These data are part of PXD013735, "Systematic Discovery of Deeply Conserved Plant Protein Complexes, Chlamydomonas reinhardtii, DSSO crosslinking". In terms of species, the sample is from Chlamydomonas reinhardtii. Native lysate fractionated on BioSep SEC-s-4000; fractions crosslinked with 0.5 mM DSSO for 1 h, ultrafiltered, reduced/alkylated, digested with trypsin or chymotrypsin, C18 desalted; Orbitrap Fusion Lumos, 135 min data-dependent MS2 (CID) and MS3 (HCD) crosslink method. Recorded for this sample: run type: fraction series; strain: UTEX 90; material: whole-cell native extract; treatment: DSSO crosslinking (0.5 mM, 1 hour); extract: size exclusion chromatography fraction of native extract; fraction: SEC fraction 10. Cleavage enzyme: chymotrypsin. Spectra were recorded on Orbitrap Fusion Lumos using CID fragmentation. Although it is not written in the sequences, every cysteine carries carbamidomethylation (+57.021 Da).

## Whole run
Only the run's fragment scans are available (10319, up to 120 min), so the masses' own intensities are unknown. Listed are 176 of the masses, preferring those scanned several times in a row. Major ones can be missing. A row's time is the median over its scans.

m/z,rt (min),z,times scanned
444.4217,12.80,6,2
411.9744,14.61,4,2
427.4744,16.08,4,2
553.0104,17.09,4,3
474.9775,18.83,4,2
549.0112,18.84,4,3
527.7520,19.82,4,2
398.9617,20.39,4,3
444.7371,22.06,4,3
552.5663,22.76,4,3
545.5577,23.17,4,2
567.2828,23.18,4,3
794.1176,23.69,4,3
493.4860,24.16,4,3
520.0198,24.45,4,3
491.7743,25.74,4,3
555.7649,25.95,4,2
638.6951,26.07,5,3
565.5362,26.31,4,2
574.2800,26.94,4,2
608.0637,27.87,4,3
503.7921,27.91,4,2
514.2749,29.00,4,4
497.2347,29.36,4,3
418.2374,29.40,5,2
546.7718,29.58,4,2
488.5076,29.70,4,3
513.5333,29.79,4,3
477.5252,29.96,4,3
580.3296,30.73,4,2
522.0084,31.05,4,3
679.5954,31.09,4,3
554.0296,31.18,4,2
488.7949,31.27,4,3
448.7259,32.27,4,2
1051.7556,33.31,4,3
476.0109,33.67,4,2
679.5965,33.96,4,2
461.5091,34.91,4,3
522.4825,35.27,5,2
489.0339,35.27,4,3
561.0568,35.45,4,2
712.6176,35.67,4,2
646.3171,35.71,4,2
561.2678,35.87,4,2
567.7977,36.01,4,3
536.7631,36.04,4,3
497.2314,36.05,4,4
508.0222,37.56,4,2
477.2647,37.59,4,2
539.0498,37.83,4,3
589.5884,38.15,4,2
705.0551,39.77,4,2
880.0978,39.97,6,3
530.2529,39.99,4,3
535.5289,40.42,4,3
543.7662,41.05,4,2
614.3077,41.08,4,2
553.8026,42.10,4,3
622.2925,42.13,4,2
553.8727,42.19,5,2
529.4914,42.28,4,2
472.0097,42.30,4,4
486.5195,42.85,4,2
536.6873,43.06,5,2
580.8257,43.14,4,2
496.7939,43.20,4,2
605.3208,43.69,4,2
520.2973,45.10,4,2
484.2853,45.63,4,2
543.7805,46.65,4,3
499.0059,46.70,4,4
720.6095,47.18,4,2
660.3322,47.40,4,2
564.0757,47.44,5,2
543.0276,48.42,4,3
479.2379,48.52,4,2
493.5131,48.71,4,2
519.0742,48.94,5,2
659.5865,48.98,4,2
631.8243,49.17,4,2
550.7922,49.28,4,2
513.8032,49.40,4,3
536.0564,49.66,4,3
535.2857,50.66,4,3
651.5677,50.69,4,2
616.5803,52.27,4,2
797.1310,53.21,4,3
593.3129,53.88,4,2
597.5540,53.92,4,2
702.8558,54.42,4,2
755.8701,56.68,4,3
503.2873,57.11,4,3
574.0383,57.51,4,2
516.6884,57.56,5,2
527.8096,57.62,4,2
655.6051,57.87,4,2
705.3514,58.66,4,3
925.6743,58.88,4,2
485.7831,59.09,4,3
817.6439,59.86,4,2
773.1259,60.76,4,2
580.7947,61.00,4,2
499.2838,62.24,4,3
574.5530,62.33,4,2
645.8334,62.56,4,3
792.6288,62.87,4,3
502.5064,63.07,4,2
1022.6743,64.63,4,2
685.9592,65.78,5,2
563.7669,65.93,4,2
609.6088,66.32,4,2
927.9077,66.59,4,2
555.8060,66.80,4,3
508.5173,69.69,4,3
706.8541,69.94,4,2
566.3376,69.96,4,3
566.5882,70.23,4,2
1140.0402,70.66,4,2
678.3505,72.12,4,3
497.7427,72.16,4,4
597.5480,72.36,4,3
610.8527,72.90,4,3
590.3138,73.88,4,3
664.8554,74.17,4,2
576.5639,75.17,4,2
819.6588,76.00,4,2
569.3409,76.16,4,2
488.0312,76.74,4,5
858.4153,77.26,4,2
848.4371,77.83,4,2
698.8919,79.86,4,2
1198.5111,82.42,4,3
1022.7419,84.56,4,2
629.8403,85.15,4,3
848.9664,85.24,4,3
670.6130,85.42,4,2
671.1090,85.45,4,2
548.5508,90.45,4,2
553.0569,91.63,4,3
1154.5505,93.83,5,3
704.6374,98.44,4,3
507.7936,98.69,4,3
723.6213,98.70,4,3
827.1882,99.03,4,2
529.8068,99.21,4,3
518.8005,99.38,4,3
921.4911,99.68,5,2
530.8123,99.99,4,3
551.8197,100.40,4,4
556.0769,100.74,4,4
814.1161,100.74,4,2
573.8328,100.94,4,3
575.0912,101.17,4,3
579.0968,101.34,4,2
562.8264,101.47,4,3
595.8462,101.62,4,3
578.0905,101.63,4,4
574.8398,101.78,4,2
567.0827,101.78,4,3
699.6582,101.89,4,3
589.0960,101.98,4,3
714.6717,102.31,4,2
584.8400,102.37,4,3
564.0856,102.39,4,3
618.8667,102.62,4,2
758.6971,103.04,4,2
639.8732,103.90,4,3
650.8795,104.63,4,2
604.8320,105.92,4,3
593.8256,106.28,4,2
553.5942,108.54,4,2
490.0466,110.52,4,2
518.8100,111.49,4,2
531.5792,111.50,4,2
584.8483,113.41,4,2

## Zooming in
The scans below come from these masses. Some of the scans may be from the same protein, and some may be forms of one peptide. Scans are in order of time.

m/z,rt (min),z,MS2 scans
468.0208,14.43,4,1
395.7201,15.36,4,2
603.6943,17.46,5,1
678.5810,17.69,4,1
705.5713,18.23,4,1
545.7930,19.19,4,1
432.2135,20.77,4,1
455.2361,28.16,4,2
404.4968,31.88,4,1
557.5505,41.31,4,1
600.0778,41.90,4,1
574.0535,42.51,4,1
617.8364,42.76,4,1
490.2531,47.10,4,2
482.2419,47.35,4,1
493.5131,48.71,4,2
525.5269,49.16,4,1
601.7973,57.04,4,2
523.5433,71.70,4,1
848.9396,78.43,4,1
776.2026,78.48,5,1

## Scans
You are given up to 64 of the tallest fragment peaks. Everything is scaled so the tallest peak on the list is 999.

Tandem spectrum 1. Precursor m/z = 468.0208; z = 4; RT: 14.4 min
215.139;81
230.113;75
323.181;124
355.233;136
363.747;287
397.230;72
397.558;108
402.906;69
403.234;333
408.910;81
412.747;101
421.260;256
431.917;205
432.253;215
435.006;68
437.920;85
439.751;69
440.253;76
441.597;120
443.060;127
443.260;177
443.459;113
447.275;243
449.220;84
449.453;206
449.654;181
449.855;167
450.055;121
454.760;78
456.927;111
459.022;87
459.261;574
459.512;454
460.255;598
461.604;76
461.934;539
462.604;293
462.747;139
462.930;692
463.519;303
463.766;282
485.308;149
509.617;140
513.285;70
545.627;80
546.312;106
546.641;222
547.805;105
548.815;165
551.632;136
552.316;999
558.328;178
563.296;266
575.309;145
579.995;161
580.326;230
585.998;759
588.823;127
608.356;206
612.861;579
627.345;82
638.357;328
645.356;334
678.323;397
Putative peptide: ITKGNVRVNNKSVKTPN (0.99)
Peaks accounted for: {"y2": 230.113, "y4": 459.261, "y5": 558.328, "y6": 645.356, "y6^2": 323.181, "y14^3": 509.617, "y15^3": 552.316, "y16^3": 585.998, "y16^4": 439.751, "b2": 215.139, "b10^2": 548.815, "b11^2": 612.861, "b11^3": 408.910, "b12^3": 437.920, "y6-H2O": 627.345, "p-H2O^4": 463.519, "p-NH3^4": 463.766}

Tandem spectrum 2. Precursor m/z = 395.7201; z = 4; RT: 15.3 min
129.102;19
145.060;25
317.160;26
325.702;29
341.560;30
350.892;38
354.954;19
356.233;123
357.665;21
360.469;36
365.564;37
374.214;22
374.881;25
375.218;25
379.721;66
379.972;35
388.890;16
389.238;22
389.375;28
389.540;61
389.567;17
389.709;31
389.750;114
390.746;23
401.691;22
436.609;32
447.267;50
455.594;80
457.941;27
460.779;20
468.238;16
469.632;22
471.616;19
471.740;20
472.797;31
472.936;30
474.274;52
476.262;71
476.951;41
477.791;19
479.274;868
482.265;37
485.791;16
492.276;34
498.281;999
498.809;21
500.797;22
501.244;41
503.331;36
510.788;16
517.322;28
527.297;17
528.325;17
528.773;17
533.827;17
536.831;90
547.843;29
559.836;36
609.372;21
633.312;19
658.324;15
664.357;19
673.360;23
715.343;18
Putative peptide: SGAM[Oxidation]VPKDKAIKRY (0.99)
Peaks accounted for: {"y5^2": 325.702, "y6^2": 389.750, "y7^2": 447.267, "y9^2": 559.836, "y10^2": 609.372, "y11^3": 455.594, "y12^3": 479.274, "y13^3": 498.281, "b2": 145.060, "b8^2": 401.691, "p-CH4SO^4": 379.721, "p-CH4SO^4+i": 379.972}

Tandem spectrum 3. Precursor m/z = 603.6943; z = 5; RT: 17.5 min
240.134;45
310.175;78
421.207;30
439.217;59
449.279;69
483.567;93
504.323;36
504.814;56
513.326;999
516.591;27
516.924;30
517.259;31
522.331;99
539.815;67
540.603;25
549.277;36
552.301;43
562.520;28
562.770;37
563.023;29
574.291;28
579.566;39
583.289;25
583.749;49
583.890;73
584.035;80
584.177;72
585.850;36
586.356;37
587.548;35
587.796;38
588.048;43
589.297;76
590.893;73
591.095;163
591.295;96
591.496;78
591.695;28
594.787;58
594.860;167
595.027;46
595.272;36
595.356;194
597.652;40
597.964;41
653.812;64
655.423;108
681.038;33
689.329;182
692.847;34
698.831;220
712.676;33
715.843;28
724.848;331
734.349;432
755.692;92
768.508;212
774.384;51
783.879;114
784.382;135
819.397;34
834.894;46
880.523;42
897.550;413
Putative peptide: ERSNTPGARGAPSDAVAAEQEKERANRM[Oxidation] (0.90)
Peaks accounted for: {"y10^2": 653.812, "y11^2": 689.329, "y12^2": 724.848, "y12^3": 483.567, "y13^2": 774.384, "y13^3": 516.591, "b11^2": 549.277, "b14^2": 698.831, "b15^2": 734.349, "b16^2": 783.879, "b17^2": 819.397, "y12-CH4SO^2": 692.847, "y12-H2O^2": 715.843, "p-CH4SO^5": 590.893, "y13^3+i": 516.924, "y13^3+2i": 517.259, "p-CH4SO^5+i": 591.095, "p-CH4SO^5+2i": 591.295, "p-CH4SO^5+3i": 591.496, "b16^2+i": 784.382}

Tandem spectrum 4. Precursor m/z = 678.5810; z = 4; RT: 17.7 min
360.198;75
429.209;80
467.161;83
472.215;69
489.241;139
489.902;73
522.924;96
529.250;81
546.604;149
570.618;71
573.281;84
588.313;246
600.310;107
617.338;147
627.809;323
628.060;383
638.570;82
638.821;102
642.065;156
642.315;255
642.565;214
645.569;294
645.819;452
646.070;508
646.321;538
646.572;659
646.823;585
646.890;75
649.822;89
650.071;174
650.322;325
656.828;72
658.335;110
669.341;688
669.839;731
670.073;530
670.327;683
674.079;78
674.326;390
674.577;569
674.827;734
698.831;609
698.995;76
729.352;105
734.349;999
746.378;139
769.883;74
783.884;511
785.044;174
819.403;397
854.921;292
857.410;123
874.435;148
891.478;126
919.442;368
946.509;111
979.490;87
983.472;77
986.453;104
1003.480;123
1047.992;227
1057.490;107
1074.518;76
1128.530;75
Relative to scan 3, the neutral mass is about 303.14 Da lighter. Shared peaks include scan 3's b14^2, b15^2, b16^2 and b17^2. Moved by the same mass, divided by the ion's charge: that scan's y12^2 to 573.281 (y10^2 here).
Putative peptide: ERSNTPGARGAPSDAVAAEQEKERAN (0.90)
Peaks accounted for: {"y3": 360.198, "y4": 489.241, "y5": 617.338, "y6": 746.378, "y7": 874.435, "y8": 1003.480, "y9": 1074.518, "y10^2": 573.281, "y12^2": 658.335, "y25^4": 646.321, "b14^2": 698.831, "b15^2": 734.349, "b15^3": 489.902, "b16^2": 783.884, "b16^3": 522.924, "b17^2": 819.403, "b17^3": 546.604, "b18^2": 854.921, "b19^2": 919.442, "b20^2": 983.472, "b21^2": 1047.992, "b21^3": 698.995, "y4-NH3": 472.215, "y5-NH3": 600.310, "y6-NH3": 729.352, "y7-NH3": 857.410, "y7-NH3^2": 429.209, "y8-NH3": 986.453, "y9-NH3": 1057.490, "y9-NH3^2": 529.250, "y10-NH3": 1128.530, "y12-NH3^2": 649.822, "p-H2O^4": 674.079, "p-NH3^4": 674.326, "y25^4+i": 646.572, "y25^4+2i": 646.823, "p-NH3^4+i": 674.577, "p-NH3^4+2i": 674.827}

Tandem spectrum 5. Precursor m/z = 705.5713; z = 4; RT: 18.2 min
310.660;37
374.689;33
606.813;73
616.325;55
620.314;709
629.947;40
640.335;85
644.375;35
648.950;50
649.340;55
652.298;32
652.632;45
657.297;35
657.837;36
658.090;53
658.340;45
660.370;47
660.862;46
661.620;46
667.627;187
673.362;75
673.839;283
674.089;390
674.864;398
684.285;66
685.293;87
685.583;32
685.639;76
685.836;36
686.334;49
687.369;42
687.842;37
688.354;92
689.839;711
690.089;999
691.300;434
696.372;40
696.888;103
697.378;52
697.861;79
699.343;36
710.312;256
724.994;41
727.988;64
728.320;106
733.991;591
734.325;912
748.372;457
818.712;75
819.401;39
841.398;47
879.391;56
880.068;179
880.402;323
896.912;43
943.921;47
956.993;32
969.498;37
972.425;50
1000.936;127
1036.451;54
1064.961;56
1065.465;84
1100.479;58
Putative peptide: DGGEARQSGARAGAEGGTEEGGAGAPRGQY (0.90)
Peaks accounted for: {"y5": 620.314, "y5^2": 310.660, "y7": 748.372, "y7^2": 374.689, "y8": 819.401, "b19^2": 879.391, "b20^2": 943.921, "b21^2": 972.425, "b22^2": 1000.936, "b22^3": 667.627, "b23^2": 1036.451, "b23^3": 691.300, "b24^2": 1064.961, "b24^3": 710.312, "b25^2": 1100.479, "b25^3": 733.991, "b29^3": 880.068, "b25^3+i": 734.325, "b29^3+i": 880.402, "b24^2+i": 1065.465}

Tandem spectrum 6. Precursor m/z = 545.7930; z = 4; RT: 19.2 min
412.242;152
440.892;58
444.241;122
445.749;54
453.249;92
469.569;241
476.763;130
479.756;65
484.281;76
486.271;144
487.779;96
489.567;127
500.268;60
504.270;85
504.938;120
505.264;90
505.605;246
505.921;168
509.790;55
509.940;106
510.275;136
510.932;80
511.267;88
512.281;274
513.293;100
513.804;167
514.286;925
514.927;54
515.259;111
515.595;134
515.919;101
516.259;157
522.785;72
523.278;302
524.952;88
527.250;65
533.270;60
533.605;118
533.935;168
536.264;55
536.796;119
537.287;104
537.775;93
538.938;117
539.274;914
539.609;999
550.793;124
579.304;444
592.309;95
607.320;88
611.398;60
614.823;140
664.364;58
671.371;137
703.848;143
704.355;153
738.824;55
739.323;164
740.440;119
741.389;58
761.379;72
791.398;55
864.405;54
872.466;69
Putative peptide: AGPAGAVRGAAARLPLTSDGPAFG (0.40); else ASLRADAPAVAGGGGGGAAAGAGKKAA (0.20)
Peaks accounted for, taking the likeliest candidate: {"y9": 864.405, "y12-NH3^2": 607.320}

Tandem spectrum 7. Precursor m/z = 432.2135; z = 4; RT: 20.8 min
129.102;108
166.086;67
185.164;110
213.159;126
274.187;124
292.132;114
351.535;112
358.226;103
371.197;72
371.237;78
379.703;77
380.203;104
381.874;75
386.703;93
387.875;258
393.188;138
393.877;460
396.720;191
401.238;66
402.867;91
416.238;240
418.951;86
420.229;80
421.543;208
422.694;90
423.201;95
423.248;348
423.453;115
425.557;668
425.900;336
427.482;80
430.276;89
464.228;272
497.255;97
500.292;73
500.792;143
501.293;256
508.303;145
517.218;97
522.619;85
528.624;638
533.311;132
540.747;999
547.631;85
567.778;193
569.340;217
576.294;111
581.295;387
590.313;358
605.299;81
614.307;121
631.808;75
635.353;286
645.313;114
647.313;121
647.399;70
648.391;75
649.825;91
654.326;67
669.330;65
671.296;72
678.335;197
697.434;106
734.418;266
Putative peptide: RFTDTRLDEQARAM[Oxidation] (0.65)
Peaks accounted for: {"y3": 393.188, "y4": 464.228, "y10^3": 402.867, "b9^2": 567.778, "b10^2": 631.808, "b10^3": 421.543, "b12^3": 497.255, "b6-H2O^2": 380.203}

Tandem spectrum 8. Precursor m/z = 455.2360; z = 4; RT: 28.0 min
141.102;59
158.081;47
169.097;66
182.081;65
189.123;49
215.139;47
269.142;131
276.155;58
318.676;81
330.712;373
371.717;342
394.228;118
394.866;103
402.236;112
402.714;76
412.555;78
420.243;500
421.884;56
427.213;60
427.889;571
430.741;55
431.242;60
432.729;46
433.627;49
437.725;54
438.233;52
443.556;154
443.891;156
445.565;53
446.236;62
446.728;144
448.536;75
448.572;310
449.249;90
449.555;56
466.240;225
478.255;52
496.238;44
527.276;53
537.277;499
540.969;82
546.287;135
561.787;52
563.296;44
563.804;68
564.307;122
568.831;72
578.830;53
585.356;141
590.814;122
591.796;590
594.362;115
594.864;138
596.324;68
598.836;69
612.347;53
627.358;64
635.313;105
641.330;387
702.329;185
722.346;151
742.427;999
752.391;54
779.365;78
Putative peptide: RGPREALSADEVAQRY (0.90)
Peaks accounted for: {"y1": 182.081, "y3": 466.240, "y4": 537.277, "y4^2": 269.142, "y5^2": 318.676, "b5": 596.324, "b10^2": 527.276, "b11^2": 591.796, "b11^3": 394.866, "b12^2": 641.330, "b12^3": 427.889, "b15^3": 546.287}

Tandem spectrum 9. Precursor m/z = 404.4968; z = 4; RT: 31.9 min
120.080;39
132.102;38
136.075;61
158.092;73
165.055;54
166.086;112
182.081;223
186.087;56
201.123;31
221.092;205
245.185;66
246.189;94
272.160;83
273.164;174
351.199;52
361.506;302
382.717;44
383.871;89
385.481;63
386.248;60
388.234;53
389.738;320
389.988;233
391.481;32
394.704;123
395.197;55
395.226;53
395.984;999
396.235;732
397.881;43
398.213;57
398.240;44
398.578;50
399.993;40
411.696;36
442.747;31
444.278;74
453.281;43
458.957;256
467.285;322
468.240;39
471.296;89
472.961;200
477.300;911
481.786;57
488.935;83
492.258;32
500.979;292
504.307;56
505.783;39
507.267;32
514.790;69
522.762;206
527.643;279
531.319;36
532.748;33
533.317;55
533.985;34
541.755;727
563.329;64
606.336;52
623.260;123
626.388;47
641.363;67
Putative peptide: NAVRIVKTPGGKLVY (0.70)
Peaks accounted for: {"y1": 182.081, "y9^2": 481.786, "y10^2": 531.319, "y12^3": 444.278, "y13^3": 477.300, "y14^3": 500.979, "b2": 186.087, "a2": 158.092, "p-H2O^4": 399.993, "imm(Y)": 136.075}

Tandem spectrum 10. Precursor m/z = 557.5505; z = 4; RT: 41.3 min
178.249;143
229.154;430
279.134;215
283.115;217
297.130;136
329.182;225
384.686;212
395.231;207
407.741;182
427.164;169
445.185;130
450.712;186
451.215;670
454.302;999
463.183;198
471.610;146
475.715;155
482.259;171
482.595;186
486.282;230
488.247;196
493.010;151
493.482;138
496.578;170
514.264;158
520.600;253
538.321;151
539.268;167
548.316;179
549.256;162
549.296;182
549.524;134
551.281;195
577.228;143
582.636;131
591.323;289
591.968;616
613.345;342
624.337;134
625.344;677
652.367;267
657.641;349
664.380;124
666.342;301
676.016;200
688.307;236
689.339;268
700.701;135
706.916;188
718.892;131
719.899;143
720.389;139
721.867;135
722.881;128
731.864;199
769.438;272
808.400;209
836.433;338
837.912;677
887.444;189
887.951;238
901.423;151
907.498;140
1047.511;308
Putative peptide: KQAEGKAPRFYPADDVPKPL (0.75)
Peaks accounted for: {"y2": 229.154, "y4": 454.302, "b5": 514.264, "b13^2": 722.881, "b13^3": 482.259, "b14^3": 520.600, "b15^2": 837.912, "b16^2": 887.444, "b16^3": 591.968, "b6-H2O": 624.337, "b13^3+i": 482.595, "b16^2+i": 887.951}

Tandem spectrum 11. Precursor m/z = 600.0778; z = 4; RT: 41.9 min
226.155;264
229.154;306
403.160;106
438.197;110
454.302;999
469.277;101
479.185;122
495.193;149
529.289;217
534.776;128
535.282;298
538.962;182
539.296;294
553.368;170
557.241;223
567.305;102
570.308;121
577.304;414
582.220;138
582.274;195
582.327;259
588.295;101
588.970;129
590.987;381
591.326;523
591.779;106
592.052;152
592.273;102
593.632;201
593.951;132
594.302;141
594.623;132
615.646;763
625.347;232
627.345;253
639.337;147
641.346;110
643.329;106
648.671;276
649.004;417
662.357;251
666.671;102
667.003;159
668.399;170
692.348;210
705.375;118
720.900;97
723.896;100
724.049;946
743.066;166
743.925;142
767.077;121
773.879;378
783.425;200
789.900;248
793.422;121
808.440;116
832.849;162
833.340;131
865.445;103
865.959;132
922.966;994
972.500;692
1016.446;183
Putative peptide: VAKQAEGKAPRFYPADDVPKPL (0.90)
Peaks accounted for: {"y2": 229.154, "y4": 454.302, "y5": 553.368, "y6": 668.399, "y7": 783.425, "y14^2": 793.422, "y16^3": 590.987, "y20^3": 743.066, "b6": 627.345, "b13^2": 723.896, "b15^3": 538.962, "b16^2": 865.445, "b16^3": 577.304, "b17^2": 922.966, "b17^3": 615.646, "b18^2": 972.500, "b18^3": 648.671, "PK internal": 226.155, "b15^3+i": 539.296, "y16^3+i": 591.326, "b18^3+i": 649.004}

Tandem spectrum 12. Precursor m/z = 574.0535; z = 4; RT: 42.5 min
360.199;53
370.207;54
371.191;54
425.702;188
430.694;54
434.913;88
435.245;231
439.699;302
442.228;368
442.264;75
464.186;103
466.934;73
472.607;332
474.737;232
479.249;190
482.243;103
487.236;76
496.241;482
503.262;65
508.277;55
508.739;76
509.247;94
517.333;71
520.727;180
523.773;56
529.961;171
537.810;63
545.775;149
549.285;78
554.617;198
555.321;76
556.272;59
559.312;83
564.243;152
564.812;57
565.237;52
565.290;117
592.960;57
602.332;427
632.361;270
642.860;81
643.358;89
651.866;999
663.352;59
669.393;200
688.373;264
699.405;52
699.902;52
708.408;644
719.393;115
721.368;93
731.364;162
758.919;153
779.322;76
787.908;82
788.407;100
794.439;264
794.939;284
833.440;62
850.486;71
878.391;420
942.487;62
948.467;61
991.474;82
Putative peptide: TEM[Oxidation]KESGVIVEKNLSDSKVAL (0.99)
Peaks accounted for: {"y5": 517.333, "y6": 632.361, "y7": 719.393, "y7^2": 360.199, "y10^2": 537.810, "y11^2": 602.332, "y12^2": 651.866, "y12^3": 434.913, "y13^2": 708.408, "y13^3": 472.607, "y19^3": 688.373, "b7": 779.322, "b8": 878.391, "b8^2": 439.699, "b9": 991.474, "b9^2": 496.241, "b10^2": 545.775, "b13^2": 731.364, "b14^2": 787.908, "b15^3": 554.617, "b16^3": 592.960, "b20^3": 721.368, "y12-H2O^2": 642.860, "y12-NH3^2": 643.358, "y13-H2O^2": 699.405, "b4-CH4SO": 442.228, "b8-H2O^2": 430.694, "b9-H2O^2": 487.236, "y13-H2O^2+i": 699.902, "b14^2+i": 788.407}

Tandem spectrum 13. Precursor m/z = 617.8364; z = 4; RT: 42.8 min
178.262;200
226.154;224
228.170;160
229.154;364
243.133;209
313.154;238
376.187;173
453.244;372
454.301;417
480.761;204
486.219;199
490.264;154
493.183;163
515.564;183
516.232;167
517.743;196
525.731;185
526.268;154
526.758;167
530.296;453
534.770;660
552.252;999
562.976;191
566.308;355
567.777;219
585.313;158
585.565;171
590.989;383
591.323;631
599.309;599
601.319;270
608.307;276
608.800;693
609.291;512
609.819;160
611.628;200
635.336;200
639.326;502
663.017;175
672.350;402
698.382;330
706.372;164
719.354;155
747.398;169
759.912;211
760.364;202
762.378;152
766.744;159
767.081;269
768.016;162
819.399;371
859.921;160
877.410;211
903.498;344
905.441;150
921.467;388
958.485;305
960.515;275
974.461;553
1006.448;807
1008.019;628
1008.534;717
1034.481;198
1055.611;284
Against scan 11, this peptide measures about 71.03 Da heavier. Shared peaks include scan 11's y2, y4 and y16^3. Moved by the same mass, divided by the ion's charge: that scan's b6 to 698.382 (b7 here), b17^2 to 958.485 (b18^2 here), b17^3 to 639.326 (b18^3 here), b18^2 to 1008.019 (b19^2 here), b18^3 to 672.350 (b19^3 here).
Putative peptide: AVAKQAEGKAPRFYPADDVPKPL (0.60)
Peaks accounted for: {"y2": 229.154, "y4": 454.301, "y16^3": 590.989, "y21^3": 766.744, "b7": 698.382, "b18^2": 958.485, "b18^3": 639.326, "b19^2": 1008.019, "b19^3": 672.350, "b21^3": 747.398, "y16^3+i": 591.323, "y21^3+i": 767.081}

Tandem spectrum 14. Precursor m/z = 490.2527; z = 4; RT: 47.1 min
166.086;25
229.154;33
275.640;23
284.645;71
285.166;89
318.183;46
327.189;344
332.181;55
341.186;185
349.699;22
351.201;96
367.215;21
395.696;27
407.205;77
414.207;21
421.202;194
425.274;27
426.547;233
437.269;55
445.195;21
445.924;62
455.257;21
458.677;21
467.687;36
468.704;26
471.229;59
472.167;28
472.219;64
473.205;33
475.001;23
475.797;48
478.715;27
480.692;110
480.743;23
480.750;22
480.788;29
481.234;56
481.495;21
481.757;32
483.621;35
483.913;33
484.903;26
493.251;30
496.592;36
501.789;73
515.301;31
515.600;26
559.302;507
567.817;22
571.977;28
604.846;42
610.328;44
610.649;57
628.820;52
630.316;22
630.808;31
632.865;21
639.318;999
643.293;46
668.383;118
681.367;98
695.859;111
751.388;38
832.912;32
Putative peptide: GAREGPLCDEPIRNVKF (0.99)
Peaks accounted for: {"y1": 166.086, "y7^2": 437.269, "y8^2": 501.789, "y9^2": 559.302, "y10^2": 639.318, "y10^3": 426.547, "y11^2": 695.859, "y12^3": 496.592, "y13^3": 515.600, "y15^3": 610.649, "b3": 285.166, "b4": 414.207, "b5": 471.229, "b6^2": 284.645, "b7": 681.367, "b7^2": 341.186, "b8^2": 421.202, "b9^2": 478.715, "b15^2": 832.912, "y10-H2O^2": 630.316, "y10-NH3^2": 630.808, "b6-H2O^2": 275.640, "b7-H2O^2": 332.181}

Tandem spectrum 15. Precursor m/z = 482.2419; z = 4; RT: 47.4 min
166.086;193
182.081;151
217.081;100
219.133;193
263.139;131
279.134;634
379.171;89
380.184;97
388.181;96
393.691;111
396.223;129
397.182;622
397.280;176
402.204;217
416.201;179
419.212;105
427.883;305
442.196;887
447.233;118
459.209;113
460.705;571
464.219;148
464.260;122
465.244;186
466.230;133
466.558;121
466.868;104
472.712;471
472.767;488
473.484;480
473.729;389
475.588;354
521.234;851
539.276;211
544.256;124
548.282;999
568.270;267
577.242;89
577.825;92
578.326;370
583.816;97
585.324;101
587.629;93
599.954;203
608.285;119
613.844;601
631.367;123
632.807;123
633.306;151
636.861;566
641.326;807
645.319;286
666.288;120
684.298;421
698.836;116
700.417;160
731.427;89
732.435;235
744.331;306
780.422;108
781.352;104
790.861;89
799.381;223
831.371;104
Putative peptide: KSISNDWEDHLAVKHF (0.90)
Peaks accounted for: {"y1": 166.086, "y9^2": 548.282, "y10^2": 641.326, "y10^3": 427.883, "y13^2": 799.381, "y15^3": 599.954, "b6": 645.319, "b7^2": 416.201, "b12^2": 698.836, "b12^3": 466.230, "b15^3": 587.629, "y9-H2O^2": 539.276, "y10-NH3^2": 632.807, "y13-NH3^2": 790.861, "y10-NH3^2+i": 633.306}

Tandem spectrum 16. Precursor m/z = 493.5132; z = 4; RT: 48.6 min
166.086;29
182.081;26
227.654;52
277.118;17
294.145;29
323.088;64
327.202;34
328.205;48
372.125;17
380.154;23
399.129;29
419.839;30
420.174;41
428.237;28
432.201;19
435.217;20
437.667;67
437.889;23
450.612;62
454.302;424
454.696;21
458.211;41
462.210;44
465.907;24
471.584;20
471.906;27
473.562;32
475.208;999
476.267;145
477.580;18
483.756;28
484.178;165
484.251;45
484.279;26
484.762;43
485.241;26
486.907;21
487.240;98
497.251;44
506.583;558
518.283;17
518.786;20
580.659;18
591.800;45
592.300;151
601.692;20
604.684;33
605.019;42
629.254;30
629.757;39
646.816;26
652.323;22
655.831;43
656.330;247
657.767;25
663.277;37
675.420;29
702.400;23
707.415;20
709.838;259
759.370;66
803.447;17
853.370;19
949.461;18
Relative to scan 11, the neutral mass is about 426.26 Da lighter. Recurring here: scan 11's y4. Shifted by that mass, divided by the ion's charge: scan 11's b16^2 to 652.323 (b12^2 here), b16^3 to 435.217 (b12^3 here), b17^2 to 709.838 (b13^2 here), b17^3 to 473.562 (b13^3 here), b18^2 to 759.370 (b14^2 here).
Putative peptide: AEGKAPRFYPADDVPKPL (0.60)
Peaks accounted for: {"y4": 454.302, "y4^2": 227.654, "b12^2": 652.323, "b12^3": 435.217, "b13^2": 709.838, "b13^3": 473.562, "b14^2": 759.370, "b14^3": 506.583}

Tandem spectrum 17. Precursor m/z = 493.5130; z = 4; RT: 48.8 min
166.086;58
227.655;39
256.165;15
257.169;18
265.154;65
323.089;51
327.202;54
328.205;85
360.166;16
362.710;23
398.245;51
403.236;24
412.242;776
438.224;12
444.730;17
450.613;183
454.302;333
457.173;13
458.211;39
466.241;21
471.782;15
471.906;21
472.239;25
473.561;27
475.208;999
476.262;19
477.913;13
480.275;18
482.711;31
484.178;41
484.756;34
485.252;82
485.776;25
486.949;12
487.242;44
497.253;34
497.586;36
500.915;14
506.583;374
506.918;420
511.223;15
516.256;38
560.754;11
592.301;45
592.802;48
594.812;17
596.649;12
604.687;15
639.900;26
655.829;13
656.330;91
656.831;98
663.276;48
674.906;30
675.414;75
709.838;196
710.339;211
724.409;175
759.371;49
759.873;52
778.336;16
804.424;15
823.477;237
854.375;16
Relative to scan 11, the neutral mass is about 426.26 Da lighter. Shared peaks include that scan's y4. Shifted by that mass, divided by the ion's charge: scan 11's b17^2 to 709.838 (b13^2 here), b17^3 to 473.561 (b13^3 here), b18^2 to 759.371 (b14^2 here), b18^3 to 506.583 (b14^3 here).
Putative peptide: AEGKAPRFYPADDVPKPL (0.55)
Peaks accounted for: {"y4": 454.302, "y4^2": 227.655, "y9^2": 476.262, "b11^2": 594.812, "b13^2": 709.838, "b13^3": 473.561, "b14^2": 759.371, "b14^3": 506.583, "b14^3+i": 506.918, "b13^2+i": 710.339, "b14^2+i": 759.873}

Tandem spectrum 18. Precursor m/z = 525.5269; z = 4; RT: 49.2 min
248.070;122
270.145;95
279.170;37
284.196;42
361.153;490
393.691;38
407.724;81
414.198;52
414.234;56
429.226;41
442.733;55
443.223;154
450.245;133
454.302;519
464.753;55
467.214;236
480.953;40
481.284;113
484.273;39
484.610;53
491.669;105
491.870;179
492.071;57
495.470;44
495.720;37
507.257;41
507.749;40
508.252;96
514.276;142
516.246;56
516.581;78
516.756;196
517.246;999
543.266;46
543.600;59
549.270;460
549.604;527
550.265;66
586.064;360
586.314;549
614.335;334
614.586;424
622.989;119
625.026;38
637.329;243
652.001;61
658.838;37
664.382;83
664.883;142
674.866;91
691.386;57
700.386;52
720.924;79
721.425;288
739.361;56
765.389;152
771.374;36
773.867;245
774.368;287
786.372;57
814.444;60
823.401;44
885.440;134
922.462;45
Putative peptide: no reliable match

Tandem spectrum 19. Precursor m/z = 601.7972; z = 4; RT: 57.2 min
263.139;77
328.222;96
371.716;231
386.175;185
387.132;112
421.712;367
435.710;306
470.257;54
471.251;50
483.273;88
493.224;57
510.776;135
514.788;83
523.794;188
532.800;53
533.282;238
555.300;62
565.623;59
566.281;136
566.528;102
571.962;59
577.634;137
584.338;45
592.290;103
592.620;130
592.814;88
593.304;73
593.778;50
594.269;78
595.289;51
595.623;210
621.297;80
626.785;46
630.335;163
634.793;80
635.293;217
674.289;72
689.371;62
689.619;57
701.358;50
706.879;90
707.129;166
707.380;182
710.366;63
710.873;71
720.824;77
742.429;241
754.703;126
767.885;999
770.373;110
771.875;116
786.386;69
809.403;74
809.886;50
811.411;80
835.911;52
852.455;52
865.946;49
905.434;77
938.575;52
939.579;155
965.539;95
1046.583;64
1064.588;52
Putative peptide: AACEKNPVDAVKVNYDPRNPF (0.90)
Peaks accounted for: {"y2": 263.139, "y4": 533.282, "y5": 630.335, "y12^2": 710.366, "y13^2": 767.885, "y15^2": 865.946, "y15^3": 577.634, "y18^3": 701.358, "y19^3": 754.703, "y19^4": 566.281, "b6": 674.289, "b7^2": 386.175, "b8^2": 435.710, "b9^2": 493.224, "b16^3": 592.290, "y19^4+i": 566.528, "b16^3+i": 592.620, "y12^2+i": 710.873}

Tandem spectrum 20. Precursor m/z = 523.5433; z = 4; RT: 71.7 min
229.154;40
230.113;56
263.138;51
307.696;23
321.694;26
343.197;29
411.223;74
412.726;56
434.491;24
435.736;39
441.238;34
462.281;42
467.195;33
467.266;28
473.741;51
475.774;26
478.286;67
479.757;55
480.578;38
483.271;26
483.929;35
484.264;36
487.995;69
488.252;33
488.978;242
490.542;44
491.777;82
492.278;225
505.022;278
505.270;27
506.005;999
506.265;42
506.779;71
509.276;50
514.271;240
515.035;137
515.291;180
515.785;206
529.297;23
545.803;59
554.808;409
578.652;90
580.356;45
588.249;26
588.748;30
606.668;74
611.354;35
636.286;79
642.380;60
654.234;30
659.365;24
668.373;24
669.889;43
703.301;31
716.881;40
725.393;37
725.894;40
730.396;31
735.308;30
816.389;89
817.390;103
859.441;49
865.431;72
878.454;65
Putative peptide: TKADLINNLGTIARSGTKAF (0.90)
Peaks accounted for: {"y9^2": 475.774, "y11^2": 554.808, "y12^2": 611.354, "y13^2": 668.373, "y14^2": 725.393, "y14^3": 483.929, "b5": 529.297, "b6": 642.380, "b6^2": 321.694, "b8^2": 435.736, "b9^2": 492.278, "y5-NH3": 506.265, "y11-H2O^2": 545.803, "y13-H2O^2": 659.365, "y14-NH3^2": 716.881, "b9-H2O^2": 483.271, "GTIA internal": 343.197, "y14^3+i": 484.264, "y14^2+i": 725.894}

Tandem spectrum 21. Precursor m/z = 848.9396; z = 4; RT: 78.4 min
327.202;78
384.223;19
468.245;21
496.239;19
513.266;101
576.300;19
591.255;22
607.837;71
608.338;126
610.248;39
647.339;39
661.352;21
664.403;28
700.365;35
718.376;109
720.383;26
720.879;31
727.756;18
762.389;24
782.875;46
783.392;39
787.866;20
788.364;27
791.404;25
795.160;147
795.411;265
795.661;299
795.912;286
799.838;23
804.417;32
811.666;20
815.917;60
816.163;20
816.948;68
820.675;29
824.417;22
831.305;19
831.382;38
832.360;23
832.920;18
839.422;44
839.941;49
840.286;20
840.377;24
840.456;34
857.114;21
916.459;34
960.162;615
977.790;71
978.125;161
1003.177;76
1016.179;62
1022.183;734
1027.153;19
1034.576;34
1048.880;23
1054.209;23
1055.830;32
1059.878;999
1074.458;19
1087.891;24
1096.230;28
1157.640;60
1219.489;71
Putative peptide: NVLGEPVDNM[Oxidation]GNVKVEETLPIHRTAPAFVDL at M+2 (0.90)
Peaks accounted for: {"y6": 661.352, "y15^2": 840.456, "y26^3": 960.162, "y27^3": 1003.177, "y28^3": 1022.183, "y29^3": 1059.878, "y29^4": 795.160, "b3": 327.202, "b4": 384.223, "b5": 513.266, "b8": 824.417, "b29^3": 1048.880, "b5-NH3": 496.239, "y29^4+i": 795.411, "y29^4+2i": 795.661, "y29^4+3i": 795.912}

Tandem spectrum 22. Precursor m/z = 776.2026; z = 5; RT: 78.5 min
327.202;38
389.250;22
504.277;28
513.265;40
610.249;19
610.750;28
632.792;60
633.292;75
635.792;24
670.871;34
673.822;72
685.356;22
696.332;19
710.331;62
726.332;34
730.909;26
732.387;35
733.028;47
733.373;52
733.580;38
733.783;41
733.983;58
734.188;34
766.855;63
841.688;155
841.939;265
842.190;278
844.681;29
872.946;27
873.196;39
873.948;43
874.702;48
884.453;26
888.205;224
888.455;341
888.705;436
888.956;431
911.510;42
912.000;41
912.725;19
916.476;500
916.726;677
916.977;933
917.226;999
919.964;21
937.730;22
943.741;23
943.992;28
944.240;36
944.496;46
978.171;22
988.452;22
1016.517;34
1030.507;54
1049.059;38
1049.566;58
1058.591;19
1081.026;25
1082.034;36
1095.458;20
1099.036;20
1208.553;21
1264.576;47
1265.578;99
Putative peptide: NVLGEPVDNM[Oxidation]GNVKVEETLPIHRTAPAFVDLDTRL at M+1 (0.45); else NVLGEPVDNM[Oxidation]GN[Deamidated]VKVEETLPIHRTAPAFVDLDTRL (0.05); else NVLGEPVDN[Deamidated]M[Oxidation]GNVKVEETLPIHRTAPAFVDLDTRL (0.05)
Peaks accounted for, taking the likeliest candidate: {"y3": 389.250, "y4": 504.277, "y6": 732.387, "y9": 1049.566, "y16^2": 911.510, "b3": 327.202, "b5": 513.265}

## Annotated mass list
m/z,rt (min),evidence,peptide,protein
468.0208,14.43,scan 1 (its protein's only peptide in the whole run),ITKGNVRVNNKSVKTPN,rps4 (rests on one peptide)
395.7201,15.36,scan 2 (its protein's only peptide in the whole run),SGAM[Oxidation]VPKDKAIKRY,40S ribosomal protein S26 (A0A2K3CV04) (rests on one peptide)
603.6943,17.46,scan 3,ERSNTPGARGAPSDAVAAEQEKERANRM[Oxidation],Eukaryotic translation initiation factor 3 subunit A (A0A2K3CZ51)
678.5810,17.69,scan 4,ERSNTPGARGAPSDAVAAEQEKERAN,Eukaryotic translation initiation factor 3 subunit A (A0A2K3CZ51)
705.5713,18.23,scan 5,DGGEARQSGARAGAEGGTEEGGAGAPRGQY,RNA-editing substrate-binding complex 6 protein domain-containing protein (A0A2K3DCD9)
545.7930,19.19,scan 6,AGPAGAVRGAAARLPLTSDGPAFG (only a guess),-
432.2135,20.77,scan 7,RFTDTRLDEQARAM[Oxidation] (uncertain),"Elongation factor Tu, chloroplastic (A8JCA8), if the peptide is right"
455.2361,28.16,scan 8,RGPREALSADEVAQRY,RNA-editing substrate-binding complex 6 protein domain-containing protein (A0A2K3DCD9)
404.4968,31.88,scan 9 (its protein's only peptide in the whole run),NAVRIVKTPGGKLVY (uncertain),"Uncharacterized protein (A8J8P4), if the peptide is right (rests on one peptide)"
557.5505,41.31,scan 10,KQAEGKAPRFYPADDVPKPL (uncertain),"Uncharacterized protein (A8HP90), if the peptide is right"
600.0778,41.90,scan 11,VAKQAEGKAPRFYPADDVPKPL,Uncharacterized protein (A8HP90)
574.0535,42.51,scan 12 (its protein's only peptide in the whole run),TEM[Oxidation]KESGVIVEKNLSDSKVAL,atpB (rests on one peptide)
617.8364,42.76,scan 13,AVAKQAEGKAPRFYPADDVPKPL (uncertain),"Uncharacterized protein (A8HP90), if the peptide is right"
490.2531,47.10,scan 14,GAREGPLCDEPIRNVKF,"Elongation factor Tu, chloroplastic (A8JCA8)"
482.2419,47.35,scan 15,KSISNDWEDHLAVKHF,Histidine kinase/HSP90-like ATPase domain-containing protein (A8J1U1)
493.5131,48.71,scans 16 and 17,AEGKAPRFYPADDVPKPL (uncertain),"Uncharacterized protein (A8HP90), if the peptide is right"
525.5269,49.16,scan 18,no label,-
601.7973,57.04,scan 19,AACEKNPVDAVKVNYDPRNPF,Coatomer subunit alpha (A0A2K3CZA0)
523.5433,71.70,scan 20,TKADLINNLGTIARSGTKAF,Histidine kinase/HSP90-like ATPase domain-containing protein (A8J1U1)
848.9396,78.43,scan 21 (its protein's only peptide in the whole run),NVLGEPVDNM[Oxidation]GNVKVEETLPIHRTAPAFVDL at M+2,atpB (rests on one peptide)
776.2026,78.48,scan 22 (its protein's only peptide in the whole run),NVLGEPVDNM[Oxidation]GNVKVEETLPIHRTAPAFVDLDTRL at M+1 (only a guess),"atpB, if the peptide is right (rests on one peptide)"

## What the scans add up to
- Scans 3 and 4: 2 peptides of Eukaryotic translation initiation factor 3 subunit A (CHLRE_13g564250v5, A0A2K3CZ51). These scans cover residues 337-364 of its 1033 residues.
- Scans 5 and 8: 2 peptides of RNA-editing substrate-binding complex 6 protein domain-containing protein (CHLRE_09g386200v5, A0A2K3DCD9). These scans cover residues 160-189 and 245-260 of its 689 residues.
- Scans 12 and 21: 2 peptides of ATP synthase subunit beta, chloroplastic (atpB, P06541). These scans cover residues 102-132 and 204-224 of its 481 residues. Scan 22 may belong here too.
- Scans 15 and 20: 2 peptides of Histidine kinase/HSP90-like ATPase domain-containing protein (CHLRE_09g386750v5, A8J1U1). These scans cover residues 89-108 and 287-302 of its 705 residues.